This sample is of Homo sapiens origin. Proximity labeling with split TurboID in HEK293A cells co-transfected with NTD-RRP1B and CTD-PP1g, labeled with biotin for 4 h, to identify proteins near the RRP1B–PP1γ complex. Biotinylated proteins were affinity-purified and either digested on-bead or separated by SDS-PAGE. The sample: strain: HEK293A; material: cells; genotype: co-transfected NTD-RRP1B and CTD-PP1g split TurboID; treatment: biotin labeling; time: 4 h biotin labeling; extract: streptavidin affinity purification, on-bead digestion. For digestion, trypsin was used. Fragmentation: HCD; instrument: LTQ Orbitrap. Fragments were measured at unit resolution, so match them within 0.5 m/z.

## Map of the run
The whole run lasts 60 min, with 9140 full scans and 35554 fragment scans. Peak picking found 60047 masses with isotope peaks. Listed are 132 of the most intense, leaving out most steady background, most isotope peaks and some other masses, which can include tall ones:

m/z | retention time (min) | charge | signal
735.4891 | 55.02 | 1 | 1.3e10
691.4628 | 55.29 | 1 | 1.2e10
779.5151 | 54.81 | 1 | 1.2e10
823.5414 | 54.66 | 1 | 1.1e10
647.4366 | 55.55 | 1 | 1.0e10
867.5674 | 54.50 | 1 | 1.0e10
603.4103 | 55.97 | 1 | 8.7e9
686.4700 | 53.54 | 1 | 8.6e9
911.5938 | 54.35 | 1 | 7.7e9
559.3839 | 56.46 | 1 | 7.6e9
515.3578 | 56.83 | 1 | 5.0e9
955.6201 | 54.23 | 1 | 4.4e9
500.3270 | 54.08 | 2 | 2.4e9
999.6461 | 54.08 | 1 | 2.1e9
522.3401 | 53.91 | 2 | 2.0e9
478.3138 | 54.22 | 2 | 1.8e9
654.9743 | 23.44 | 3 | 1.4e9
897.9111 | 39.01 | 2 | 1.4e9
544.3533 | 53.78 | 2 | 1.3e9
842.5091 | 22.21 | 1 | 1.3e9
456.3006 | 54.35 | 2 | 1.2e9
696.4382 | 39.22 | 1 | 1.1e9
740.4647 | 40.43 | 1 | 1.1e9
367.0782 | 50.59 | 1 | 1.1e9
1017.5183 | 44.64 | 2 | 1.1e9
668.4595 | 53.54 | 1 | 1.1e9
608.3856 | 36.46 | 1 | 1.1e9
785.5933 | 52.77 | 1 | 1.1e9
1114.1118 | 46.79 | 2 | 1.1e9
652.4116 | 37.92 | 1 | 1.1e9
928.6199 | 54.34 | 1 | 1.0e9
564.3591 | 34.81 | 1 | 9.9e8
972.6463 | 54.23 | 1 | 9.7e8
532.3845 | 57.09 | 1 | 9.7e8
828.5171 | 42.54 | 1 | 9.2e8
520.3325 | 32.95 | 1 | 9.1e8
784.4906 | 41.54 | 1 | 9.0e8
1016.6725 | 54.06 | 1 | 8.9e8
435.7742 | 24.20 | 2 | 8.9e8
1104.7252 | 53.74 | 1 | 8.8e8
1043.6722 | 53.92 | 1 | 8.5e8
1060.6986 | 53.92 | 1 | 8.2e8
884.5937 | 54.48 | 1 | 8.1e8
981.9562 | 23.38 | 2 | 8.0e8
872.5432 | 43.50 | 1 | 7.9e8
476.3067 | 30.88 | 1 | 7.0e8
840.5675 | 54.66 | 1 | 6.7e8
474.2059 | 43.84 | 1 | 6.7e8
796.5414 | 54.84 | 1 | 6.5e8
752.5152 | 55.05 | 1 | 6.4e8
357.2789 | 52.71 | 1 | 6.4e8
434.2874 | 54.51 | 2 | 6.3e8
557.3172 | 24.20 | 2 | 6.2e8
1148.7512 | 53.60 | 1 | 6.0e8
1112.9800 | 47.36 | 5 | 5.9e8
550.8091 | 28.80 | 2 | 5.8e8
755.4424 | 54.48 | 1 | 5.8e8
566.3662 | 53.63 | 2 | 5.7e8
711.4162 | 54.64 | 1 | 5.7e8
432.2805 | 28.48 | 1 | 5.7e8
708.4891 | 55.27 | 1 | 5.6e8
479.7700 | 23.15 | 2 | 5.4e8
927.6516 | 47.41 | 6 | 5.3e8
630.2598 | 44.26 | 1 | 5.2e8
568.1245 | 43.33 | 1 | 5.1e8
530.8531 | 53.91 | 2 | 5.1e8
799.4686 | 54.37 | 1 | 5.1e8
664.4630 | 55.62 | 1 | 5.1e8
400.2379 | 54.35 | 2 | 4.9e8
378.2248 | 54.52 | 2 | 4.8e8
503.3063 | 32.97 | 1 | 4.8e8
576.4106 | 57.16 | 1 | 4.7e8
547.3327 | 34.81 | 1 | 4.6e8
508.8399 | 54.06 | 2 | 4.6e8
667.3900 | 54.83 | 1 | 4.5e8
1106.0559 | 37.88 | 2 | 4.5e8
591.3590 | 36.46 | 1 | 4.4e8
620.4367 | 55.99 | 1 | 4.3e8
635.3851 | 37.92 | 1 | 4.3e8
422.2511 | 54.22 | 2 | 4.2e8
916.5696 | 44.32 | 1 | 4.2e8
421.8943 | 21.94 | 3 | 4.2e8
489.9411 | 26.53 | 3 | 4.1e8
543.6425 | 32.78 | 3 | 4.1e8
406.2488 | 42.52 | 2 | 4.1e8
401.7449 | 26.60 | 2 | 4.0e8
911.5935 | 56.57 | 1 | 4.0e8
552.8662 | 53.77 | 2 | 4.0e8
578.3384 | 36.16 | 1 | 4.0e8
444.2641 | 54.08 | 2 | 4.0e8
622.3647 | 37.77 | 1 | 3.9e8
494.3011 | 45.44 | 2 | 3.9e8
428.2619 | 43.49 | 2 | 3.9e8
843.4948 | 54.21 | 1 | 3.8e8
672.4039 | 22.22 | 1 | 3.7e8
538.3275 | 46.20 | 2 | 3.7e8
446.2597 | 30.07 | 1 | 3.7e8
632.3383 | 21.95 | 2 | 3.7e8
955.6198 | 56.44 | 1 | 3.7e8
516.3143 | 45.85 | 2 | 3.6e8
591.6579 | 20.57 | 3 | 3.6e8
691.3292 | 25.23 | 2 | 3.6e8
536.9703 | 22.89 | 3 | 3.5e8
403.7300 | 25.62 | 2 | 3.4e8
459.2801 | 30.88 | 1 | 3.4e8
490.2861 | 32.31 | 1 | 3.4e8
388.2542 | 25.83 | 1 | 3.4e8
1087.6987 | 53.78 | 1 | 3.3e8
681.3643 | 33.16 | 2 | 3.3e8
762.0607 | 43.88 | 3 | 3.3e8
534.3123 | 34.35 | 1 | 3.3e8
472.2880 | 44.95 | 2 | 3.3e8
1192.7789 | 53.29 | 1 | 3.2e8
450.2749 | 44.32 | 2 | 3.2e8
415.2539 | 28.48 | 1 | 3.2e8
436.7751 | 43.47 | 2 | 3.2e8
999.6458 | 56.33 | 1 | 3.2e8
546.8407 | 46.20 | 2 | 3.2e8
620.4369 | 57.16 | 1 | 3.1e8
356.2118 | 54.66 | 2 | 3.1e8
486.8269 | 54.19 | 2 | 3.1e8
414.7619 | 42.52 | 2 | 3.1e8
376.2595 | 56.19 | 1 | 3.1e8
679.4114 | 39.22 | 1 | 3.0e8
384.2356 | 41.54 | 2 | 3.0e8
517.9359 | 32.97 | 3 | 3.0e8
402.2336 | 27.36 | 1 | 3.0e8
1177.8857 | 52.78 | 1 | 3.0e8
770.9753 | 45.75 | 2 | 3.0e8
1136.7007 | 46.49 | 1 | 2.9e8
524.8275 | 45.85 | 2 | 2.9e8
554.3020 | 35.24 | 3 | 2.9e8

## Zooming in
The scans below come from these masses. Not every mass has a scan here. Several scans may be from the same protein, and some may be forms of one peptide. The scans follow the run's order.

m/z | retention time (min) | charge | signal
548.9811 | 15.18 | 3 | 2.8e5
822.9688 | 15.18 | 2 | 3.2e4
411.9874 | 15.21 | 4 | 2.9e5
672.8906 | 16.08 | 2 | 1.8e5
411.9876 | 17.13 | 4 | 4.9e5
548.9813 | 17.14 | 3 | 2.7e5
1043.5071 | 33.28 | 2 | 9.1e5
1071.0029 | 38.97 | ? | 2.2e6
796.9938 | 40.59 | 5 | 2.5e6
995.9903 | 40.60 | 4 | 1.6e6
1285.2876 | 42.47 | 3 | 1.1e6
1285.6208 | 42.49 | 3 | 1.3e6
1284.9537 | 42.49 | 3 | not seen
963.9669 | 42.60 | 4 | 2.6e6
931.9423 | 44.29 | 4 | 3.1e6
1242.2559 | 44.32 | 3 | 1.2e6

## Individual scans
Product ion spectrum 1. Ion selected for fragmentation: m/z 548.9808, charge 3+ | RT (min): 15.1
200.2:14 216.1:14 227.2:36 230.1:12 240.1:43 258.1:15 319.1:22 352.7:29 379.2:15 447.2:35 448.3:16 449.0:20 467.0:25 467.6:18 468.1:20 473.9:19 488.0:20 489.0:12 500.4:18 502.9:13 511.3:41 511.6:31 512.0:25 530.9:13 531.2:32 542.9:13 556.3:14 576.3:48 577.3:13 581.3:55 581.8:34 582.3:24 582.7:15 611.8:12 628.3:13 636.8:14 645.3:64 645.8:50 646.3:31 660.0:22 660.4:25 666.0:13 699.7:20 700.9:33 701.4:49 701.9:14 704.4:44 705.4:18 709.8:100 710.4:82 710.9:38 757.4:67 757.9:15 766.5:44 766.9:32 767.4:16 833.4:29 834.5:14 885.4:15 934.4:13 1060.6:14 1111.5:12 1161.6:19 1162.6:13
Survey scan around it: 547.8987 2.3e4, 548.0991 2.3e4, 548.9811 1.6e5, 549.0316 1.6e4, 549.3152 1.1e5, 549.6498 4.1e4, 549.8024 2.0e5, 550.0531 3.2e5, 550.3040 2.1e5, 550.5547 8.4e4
Annotated peaks:
mz,ion
319.1,y3
447.2,y4
576.3,y5
704.4,y6
352.7,y6^2
833.4,y7
1060.6,y9
531.2,y9^2
1161.6,y10
581.3,y10^2
645.3,y11^2
709.8,y12^2
766.5,y13^2
511.3,y13^3
227.2,b2
473.9,y8^2 or y12^3
542.9,precursor-H2O^3
577.3,y5 iso1
705.4,y6 iso1
834.5,y7 iso1
1162.6,y10 iso1
Candidates, best first:
  LLEKTNLEKEKGSR	0.99
Source protein: Ribosomal RNA processing protein 1 homolog B (RRP1B, Q14684)

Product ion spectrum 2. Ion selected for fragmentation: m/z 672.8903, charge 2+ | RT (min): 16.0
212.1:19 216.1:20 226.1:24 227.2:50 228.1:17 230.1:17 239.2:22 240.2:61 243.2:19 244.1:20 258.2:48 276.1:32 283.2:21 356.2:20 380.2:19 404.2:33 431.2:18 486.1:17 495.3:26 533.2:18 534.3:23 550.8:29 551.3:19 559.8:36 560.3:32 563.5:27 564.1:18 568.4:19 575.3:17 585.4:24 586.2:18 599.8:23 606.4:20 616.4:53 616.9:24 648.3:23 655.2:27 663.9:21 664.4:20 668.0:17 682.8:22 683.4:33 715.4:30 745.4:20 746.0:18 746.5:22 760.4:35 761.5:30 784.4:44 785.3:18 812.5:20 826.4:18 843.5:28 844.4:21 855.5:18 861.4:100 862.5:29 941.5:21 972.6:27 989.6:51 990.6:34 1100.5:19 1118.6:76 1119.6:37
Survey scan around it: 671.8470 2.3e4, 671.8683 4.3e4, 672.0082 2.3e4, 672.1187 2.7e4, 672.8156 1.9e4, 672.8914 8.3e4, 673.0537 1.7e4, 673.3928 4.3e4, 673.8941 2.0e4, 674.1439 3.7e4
Relative to scan 1, the neutral mass is about 300.15 Da lighter. Recurring here: scan 1's b2. Shifted by that mass: that scan's y5 to 276.1 (y2 here), y6 to 404.2 (y3 here), y7 to 533.2 (y4 here), y9 to 760.4 (y6 here), y10 to 861.4 (y7 here).
Annotated peaks:
mz,ion
276.1,y2
404.2,y3
533.2,y4
760.4,y6
861.4,y7
431.2,y7^2
989.6,y8
495.3,y8^2
1118.6,y9
559.8,y9^2
616.4,y10^2
227.2,b2
356.2,b3
585.4,b5
812.5,b7
941.5,b8
258.2,y2-H2O
843.5,y7-H2O
972.6,y8-NH3
1100.5,y9-H2O
568.4,b5-NH3
663.9,precursor-H2O^2
862.5,y7 iso1
990.6,y8 iso1
1119.6,y9 iso1
Candidates, best first:
  LLEKTNLEKEK	0.99
Source protein: Ribosomal RNA processing protein 1 homolog B (RRP1B, Q14684)

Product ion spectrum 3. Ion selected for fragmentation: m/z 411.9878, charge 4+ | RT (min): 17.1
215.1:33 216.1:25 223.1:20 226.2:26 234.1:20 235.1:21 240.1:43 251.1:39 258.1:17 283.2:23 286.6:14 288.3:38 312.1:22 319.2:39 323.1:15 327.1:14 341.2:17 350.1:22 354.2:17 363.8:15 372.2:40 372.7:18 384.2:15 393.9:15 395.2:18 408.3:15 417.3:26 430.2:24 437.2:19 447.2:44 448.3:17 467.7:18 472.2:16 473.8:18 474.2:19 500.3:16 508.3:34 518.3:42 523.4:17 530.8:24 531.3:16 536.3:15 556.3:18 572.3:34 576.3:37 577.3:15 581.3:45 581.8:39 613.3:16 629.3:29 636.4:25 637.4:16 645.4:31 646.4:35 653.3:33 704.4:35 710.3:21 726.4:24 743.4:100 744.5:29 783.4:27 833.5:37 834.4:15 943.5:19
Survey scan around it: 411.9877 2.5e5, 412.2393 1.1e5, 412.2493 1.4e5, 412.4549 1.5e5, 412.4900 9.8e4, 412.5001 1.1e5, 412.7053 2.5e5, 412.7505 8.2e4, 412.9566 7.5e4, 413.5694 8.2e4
The same neutral mass as scan 1, at another charge, but 2 min later. Shared peaks include scan 1's y3, y4, y5, y6, y7, y9^2, y10^2 and y11^2.
Annotated peaks:
mz,ion
319.2,y3
447.2,y4
576.3,y5
704.4,y6
833.5,y7
417.3,y7^2
530.8,y9^2
581.3,y10^2
645.4,y11^2
430.2,y4-NH3
473.8,y8^2 or y12^3
448.3,y4 iso1
577.3,y5 iso1
834.4,y7 iso1
Candidates, best first:
  LLEKTNLEKEKGSR	0.99
Source protein: Ribosomal RNA processing protein 1 homolog B (RRP1B, Q14684)

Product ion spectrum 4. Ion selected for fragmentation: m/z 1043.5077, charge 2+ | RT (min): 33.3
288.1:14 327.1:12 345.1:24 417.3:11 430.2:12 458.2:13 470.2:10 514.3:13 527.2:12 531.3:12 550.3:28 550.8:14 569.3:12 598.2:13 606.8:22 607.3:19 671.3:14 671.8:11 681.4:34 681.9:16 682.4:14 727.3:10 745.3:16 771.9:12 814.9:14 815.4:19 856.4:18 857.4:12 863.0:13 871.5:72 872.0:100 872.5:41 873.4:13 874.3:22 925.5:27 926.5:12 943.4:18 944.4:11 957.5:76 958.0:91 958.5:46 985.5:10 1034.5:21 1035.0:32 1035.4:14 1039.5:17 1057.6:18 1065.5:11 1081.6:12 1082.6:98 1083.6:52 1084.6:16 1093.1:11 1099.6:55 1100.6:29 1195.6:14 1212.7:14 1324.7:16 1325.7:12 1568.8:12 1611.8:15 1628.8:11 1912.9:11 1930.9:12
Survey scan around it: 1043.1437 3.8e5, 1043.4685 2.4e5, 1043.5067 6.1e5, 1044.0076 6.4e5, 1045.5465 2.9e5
Annotated peaks:
mz,ion
531.3,y4
1099.6,y9
550.3,y9^2
1212.7,y10
606.8,y10^2
671.3,y11^2
1628.8,y14
814.9,y14^2
871.5,y15^2
957.5,y17^2
345.1,b4
458.2,b5
745.3,b8
874.3,b9
514.3,y4-NH3
985.5,y8-NH3
1081.6,y9-H2O
1082.6,y9-NH3
1324.7,y11-NH3
1611.8,y14-NH3
327.1,b4-H2O
527.2,b6-H2O
598.2,b7-H2O
727.3,b8-H2O
430.2,a5
856.4,y7-NH3 or b9-H2O
1195.6,y10-NH3 or b12-H2O
1034.5,precursor-H2O^2
1083.6,y9-NH3 iso1
1100.6,y9 iso1
1325.7,y11-NH3 iso1
Candidates, best first:
  GDGDLSAEEIPENEVSLRR	0.99
Source protein: Ribosomal RNA processing protein 1 homolog B (RRP1B, Q14684)

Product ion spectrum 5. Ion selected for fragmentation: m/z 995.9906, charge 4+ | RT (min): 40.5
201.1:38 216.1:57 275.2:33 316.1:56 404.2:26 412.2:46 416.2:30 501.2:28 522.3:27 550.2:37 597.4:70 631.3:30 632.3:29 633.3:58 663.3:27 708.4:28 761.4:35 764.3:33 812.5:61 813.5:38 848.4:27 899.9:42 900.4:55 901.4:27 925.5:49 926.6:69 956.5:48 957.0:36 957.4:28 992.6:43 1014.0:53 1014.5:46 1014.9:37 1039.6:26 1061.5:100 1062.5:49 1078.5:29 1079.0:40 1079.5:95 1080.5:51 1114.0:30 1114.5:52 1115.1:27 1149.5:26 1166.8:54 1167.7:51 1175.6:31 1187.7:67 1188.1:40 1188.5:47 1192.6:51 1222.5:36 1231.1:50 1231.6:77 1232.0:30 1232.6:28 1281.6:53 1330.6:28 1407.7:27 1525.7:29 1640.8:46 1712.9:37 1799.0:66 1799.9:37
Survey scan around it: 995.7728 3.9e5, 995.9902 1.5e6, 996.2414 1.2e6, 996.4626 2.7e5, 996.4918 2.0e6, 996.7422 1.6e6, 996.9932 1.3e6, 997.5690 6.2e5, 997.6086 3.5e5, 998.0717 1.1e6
Annotated peaks:
mz,ion
275.2,y2
412.2,y3
597.4,y5
812.5,y7
925.5,y8
1166.8,y10
1281.6,y11
1525.7,y13
1640.8,y14
1799.0,y16
899.9,y16^2
956.5,y17^2
1014.0,y18^2
1079.0,y19^2
1114.5,y20^2
1187.7,y21^2
1231.6,y22^2
404.2,b3
848.4,b7
992.6,b9
1079.5,b10
1192.6,b11
1407.7,b13
522.3,y4-H2O
708.4,y6-NH3
501.2,b4-H2O
1061.5,b10-H2O
631.3,b12-H2O^2
813.5,y7 iso1
1062.5,b10-H2O iso1
1080.5,b10 iso1
1799.9,y16 iso1
Candidates, best first:
  KFQDLSEGSSISQLSFAEDISADEDDQILSQGKHKK	0.99
Source protein: Ribosomal RNA processing protein 1 homolog B (RRP1B, Q14684)

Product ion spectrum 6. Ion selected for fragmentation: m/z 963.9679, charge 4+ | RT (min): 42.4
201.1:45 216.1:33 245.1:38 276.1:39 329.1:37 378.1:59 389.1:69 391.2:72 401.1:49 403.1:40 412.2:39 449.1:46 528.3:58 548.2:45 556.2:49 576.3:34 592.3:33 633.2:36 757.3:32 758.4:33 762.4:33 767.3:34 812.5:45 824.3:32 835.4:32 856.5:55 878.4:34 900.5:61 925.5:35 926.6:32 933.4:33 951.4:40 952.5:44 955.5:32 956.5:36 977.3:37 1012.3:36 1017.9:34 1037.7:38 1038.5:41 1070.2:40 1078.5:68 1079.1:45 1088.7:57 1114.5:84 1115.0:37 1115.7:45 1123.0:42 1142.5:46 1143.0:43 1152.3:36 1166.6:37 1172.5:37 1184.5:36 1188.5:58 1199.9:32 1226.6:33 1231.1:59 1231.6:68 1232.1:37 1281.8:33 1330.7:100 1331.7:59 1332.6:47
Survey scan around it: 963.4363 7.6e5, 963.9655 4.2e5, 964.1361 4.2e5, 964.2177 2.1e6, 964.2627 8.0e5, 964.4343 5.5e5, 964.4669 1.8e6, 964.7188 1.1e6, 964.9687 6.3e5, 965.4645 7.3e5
Relative to scan 5, the neutral mass is about 128.09 Da lighter. Recurring here: scan 5's y3, y7, y8, y10, y11, y17^2 and y20^2. Shifted by that mass: scan 5's b3 to 276.1 (b2 here), b10 to 951.4 (b9 here).
Annotated peaks:
mz,ion
412.2,y3
812.5,y7
925.5,y8
1038.5,y9
1166.6,y10
1281.8,y11
956.5,y17^2
1078.5,y19^2
1114.5,y20^2
1231.1,y22^2
276.1,b2
391.2,b3
951.4,b9
Candidates, best first:
  FQDLSEGSSISQLSFAEDISADEDDQILSQGKHKK	0.90
Source protein: Ribosomal RNA processing protein 1 homolog B (RRP1B, Q14684)

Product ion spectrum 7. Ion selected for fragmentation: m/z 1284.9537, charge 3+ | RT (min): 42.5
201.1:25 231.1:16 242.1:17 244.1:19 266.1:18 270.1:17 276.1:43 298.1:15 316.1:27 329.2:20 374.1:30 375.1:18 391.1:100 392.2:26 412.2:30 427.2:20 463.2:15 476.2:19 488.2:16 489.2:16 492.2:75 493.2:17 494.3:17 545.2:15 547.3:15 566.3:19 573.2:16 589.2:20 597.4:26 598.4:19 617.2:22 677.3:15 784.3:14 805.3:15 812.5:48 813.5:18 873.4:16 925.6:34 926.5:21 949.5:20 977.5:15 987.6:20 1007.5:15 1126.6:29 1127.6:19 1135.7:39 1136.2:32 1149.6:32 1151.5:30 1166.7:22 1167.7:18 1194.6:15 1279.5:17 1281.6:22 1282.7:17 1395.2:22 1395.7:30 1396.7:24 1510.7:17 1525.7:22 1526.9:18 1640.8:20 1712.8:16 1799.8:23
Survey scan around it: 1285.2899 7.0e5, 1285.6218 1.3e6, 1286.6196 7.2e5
Same neutral mass as scan 6, in a different charge state and at about the same time. Shared peaks include scan 6's b2, b3, y3, y7, y8, y10 and y11.
Annotated peaks:
mz,ion
412.2,y3
597.4,y5
812.5,y7
925.6,y8
1166.7,y10
1281.6,y11
1396.7,y12
1525.7,y13
1640.8,y14
1395.2,y25^2
276.1,b2
391.1,b3
1151.5,b11
374.1,b3-NH3
573.2,b5-H2O
476.2,a4 or b9^2
1712.8,b32-NH3^2 or b32-H2O^2
392.2,b3 iso1
813.5,y7 iso1
926.5,y8 iso1
1167.7,y10 iso1
1282.7,y11 iso1
1526.9,y13 iso1
Candidates, best first:
  FQDLSEGSSISQLSFAEDISADEDDQILSQGKHKK	0.90
Source protein: Ribosomal RNA processing protein 1 homolog B (RRP1B, Q14684)

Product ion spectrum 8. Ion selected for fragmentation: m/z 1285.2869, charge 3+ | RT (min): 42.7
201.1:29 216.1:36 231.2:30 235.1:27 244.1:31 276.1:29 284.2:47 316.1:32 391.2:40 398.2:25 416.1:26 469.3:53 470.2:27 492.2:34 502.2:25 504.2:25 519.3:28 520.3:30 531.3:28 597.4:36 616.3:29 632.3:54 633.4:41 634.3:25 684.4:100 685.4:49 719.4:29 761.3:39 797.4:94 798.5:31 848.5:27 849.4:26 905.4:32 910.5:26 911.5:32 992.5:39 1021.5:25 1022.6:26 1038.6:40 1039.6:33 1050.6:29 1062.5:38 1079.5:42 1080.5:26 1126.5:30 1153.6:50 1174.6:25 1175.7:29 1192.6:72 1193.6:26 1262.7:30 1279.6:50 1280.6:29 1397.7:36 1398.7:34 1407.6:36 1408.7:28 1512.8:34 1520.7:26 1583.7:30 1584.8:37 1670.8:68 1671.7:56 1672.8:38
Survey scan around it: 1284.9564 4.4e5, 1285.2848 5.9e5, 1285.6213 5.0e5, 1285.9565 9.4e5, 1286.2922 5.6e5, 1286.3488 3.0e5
Annotated peaks:
mz,ion
284.2,y2
469.3,y4
235.1,y4^2
597.4,y5
684.4,y6
797.4,y7
910.5,y8
1038.6,y9
520.3,y9^2
1153.6,y10
1397.7,y12
1512.8,y13
1583.7,y14
1670.8,y15
276.1,b2
519.3,b4
632.3,b5
719.4,b6
848.5,b7
905.4,b8
992.5,b9
1079.5,b10
1192.6,b11
1279.6,b12
1407.6,b13
1520.7,b14
1021.5,y9-NH3
502.2,b4-NH3
1062.5,b10-NH3
1174.6,b11-H2O
1262.7,b12-NH3
1126.5,b21-H2O^2
685.4,y6 iso1
798.5,y7 iso1
1039.6,y9 iso1
1080.5,b10 iso1
1193.6,b11 iso1
1280.6,b12 iso1
1398.7,y12 iso1
1408.7,b13 iso1
1671.7,y15 iso1
Candidates, best first:
  KFQDLSEGSSISQLSFAEDISADEDDQILSQGKHK as its M+1 isotope	0.99
Source protein: Ribosomal RNA processing protein 1 homolog B (RRP1B, Q14684)

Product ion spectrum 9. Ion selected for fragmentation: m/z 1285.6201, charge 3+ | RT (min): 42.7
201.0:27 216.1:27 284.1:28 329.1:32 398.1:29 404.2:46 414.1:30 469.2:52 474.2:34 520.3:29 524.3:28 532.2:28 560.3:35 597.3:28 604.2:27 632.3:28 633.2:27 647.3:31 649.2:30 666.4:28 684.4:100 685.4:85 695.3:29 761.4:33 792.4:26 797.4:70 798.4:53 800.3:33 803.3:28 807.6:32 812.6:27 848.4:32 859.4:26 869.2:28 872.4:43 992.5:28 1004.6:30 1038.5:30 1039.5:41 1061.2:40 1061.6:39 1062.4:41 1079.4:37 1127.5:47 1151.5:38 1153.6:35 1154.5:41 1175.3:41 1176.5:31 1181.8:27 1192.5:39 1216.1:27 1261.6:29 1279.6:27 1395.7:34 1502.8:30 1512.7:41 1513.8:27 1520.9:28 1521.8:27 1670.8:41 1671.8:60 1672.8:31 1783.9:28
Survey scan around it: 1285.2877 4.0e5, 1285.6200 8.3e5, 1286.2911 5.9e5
Annotated peaks:
mz,ion
284.1,y2
469.2,y4
597.3,y5
684.4,y6
797.4,y7
1038.5,y9
520.3,y9^2
1153.6,y10
1512.7,y13
792.4,y14^2
1670.8,y15
1783.9,y16
404.2,b3
632.3,b5
848.4,b7
992.5,b9
1079.4,b10
1192.5,b11
1279.6,b12
1520.9,b14
761.4,b14^2
666.4,y6-H2O
1062.4,b10-NH3
1261.6,b12-H2O
1502.8,b14-H2O
1513.8,y13 iso1
1521.8,b14 iso1
Candidates, best first:
  KFQDLSEGSSISQLSFAEDISADEDDQILSQGKHK as its M+2 isotope	0.98
Source protein: Ribosomal RNA processing protein 1 homolog B (RRP1B, Q14684)

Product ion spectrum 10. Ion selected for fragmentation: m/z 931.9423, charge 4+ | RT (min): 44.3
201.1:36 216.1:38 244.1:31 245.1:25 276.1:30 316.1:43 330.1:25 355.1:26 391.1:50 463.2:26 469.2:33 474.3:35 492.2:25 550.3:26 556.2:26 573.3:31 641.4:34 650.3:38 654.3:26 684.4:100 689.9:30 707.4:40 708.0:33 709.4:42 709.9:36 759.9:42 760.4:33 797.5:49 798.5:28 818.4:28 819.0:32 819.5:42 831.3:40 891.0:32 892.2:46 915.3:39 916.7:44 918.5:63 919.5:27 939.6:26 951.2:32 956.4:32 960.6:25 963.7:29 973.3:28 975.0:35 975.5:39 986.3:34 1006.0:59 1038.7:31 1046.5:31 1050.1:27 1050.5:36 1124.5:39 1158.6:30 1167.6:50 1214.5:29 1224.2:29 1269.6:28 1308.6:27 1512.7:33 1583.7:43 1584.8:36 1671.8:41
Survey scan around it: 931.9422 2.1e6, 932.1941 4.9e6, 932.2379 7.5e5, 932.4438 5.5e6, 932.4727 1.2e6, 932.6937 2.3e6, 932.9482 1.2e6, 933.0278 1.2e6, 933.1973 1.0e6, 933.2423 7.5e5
Compared with scan 7, the neutral mass is about 128.10 Da lighter. Recurring here: that scan's b2 and b3. Moved by the same mass: that scan's y5 to 469.2 (y4 here), y7 to 684.4 (y6 here), y8 to 797.5 (y7 here), y10 to 1038.7 (y9 here), y14 to 1512.7 (y13 here).
Annotated peaks:
mz,ion
469.2,y4
684.4,y6
797.5,y7
1038.7,y9
1512.7,y13
1583.7,y14
1050.5,y19^2
276.1,b2
391.1,b3
951.2,b9
1214.5,y22-H2O^2
573.3,b5-H2O
1046.5,b10-H2O
798.5,y7 iso1
1584.8,y14 iso1
Candidates, best first:
  FQDLSEGSSISQLSFAEDISADEDDQILSQGKHK	0.90
Source protein: Ribosomal RNA processing protein 1 homolog B (RRP1B, Q14684)

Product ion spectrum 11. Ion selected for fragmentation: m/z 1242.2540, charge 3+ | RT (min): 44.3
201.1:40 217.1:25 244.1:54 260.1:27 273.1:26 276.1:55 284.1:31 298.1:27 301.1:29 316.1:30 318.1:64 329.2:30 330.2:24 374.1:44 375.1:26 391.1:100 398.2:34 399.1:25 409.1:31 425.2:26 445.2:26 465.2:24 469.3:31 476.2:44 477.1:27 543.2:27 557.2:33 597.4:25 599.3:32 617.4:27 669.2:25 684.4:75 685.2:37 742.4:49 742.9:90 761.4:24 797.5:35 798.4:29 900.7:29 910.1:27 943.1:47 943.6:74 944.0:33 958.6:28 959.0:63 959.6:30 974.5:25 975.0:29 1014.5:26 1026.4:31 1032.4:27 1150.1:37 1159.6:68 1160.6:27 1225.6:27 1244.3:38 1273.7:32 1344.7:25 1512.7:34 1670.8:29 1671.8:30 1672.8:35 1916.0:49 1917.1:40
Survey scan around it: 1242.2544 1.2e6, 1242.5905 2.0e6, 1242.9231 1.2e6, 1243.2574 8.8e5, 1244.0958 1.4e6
The same neutral mass as scan 10, at another charge and at about the same time. The peaks in common include scan 10's b2, b3, y4, y6, y7 and y13.
Annotated peaks:
mz,ion
284.1,y2
469.3,y4
597.4,y5
684.4,y6
797.5,y7
1512.7,y13
1670.8,y15
1014.5,y18^2
276.1,b2
391.1,b3
374.1,b3-NH3
685.2,y6 iso1
1671.8,y15 iso1
Candidates, best first:
  FQDLSEGSSISQLSFAEDISADEDDQILSQGKHK	0.90
Source protein: Ribosomal RNA processing protein 1 homolog B (RRP1B, Q14684)

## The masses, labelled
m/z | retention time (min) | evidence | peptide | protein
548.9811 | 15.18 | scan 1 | LLEKTNLEKEKGSR | RRP1B
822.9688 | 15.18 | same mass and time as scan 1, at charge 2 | LLEKTNLEKEKGSR | RRP1B
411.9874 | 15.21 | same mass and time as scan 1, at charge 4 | LLEKTNLEKEKGSR | RRP1B
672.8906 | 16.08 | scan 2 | LLEKTNLEKEK | RRP1B
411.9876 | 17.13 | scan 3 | LLEKTNLEKEKGSR | RRP1B
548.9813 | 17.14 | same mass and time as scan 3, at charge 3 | LLEKTNLEKEKGSR | RRP1B
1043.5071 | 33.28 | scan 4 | GDGDLSAEEIPENEVSLRR | RRP1B
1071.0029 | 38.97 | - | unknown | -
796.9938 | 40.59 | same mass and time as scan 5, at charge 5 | KFQDLSEGSSISQLSFAEDISADEDDQILSQGKHKK | RRP1B
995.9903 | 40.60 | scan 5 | KFQDLSEGSSISQLSFAEDISADEDDQILSQGKHKK | RRP1B
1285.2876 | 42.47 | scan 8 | KFQDLSEGSSISQLSFAEDISADEDDQILSQGKHK as its M+1 isotope | RRP1B
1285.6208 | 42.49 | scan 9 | KFQDLSEGSSISQLSFAEDISADEDDQILSQGKHK as its M+2 isotope | RRP1B
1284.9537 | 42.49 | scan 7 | FQDLSEGSSISQLSFAEDISADEDDQILSQGKHKK | RRP1B
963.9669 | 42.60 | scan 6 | FQDLSEGSSISQLSFAEDISADEDDQILSQGKHKK | RRP1B
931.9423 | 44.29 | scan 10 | FQDLSEGSSISQLSFAEDISADEDDQILSQGKHK | RRP1B
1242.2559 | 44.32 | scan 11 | FQDLSEGSSISQLSFAEDISADEDDQILSQGKHK | RRP1B

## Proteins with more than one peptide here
- Scans 1, 2, 3, 4, 5, 6, 7, 8, 9, 10 and 11: 7 peptides of Ribosomal RNA processing protein 1 homolog B (RRP1B, Q14684). These scans cover residues 240-258, 330-365 and 370-383 of its 758 residues.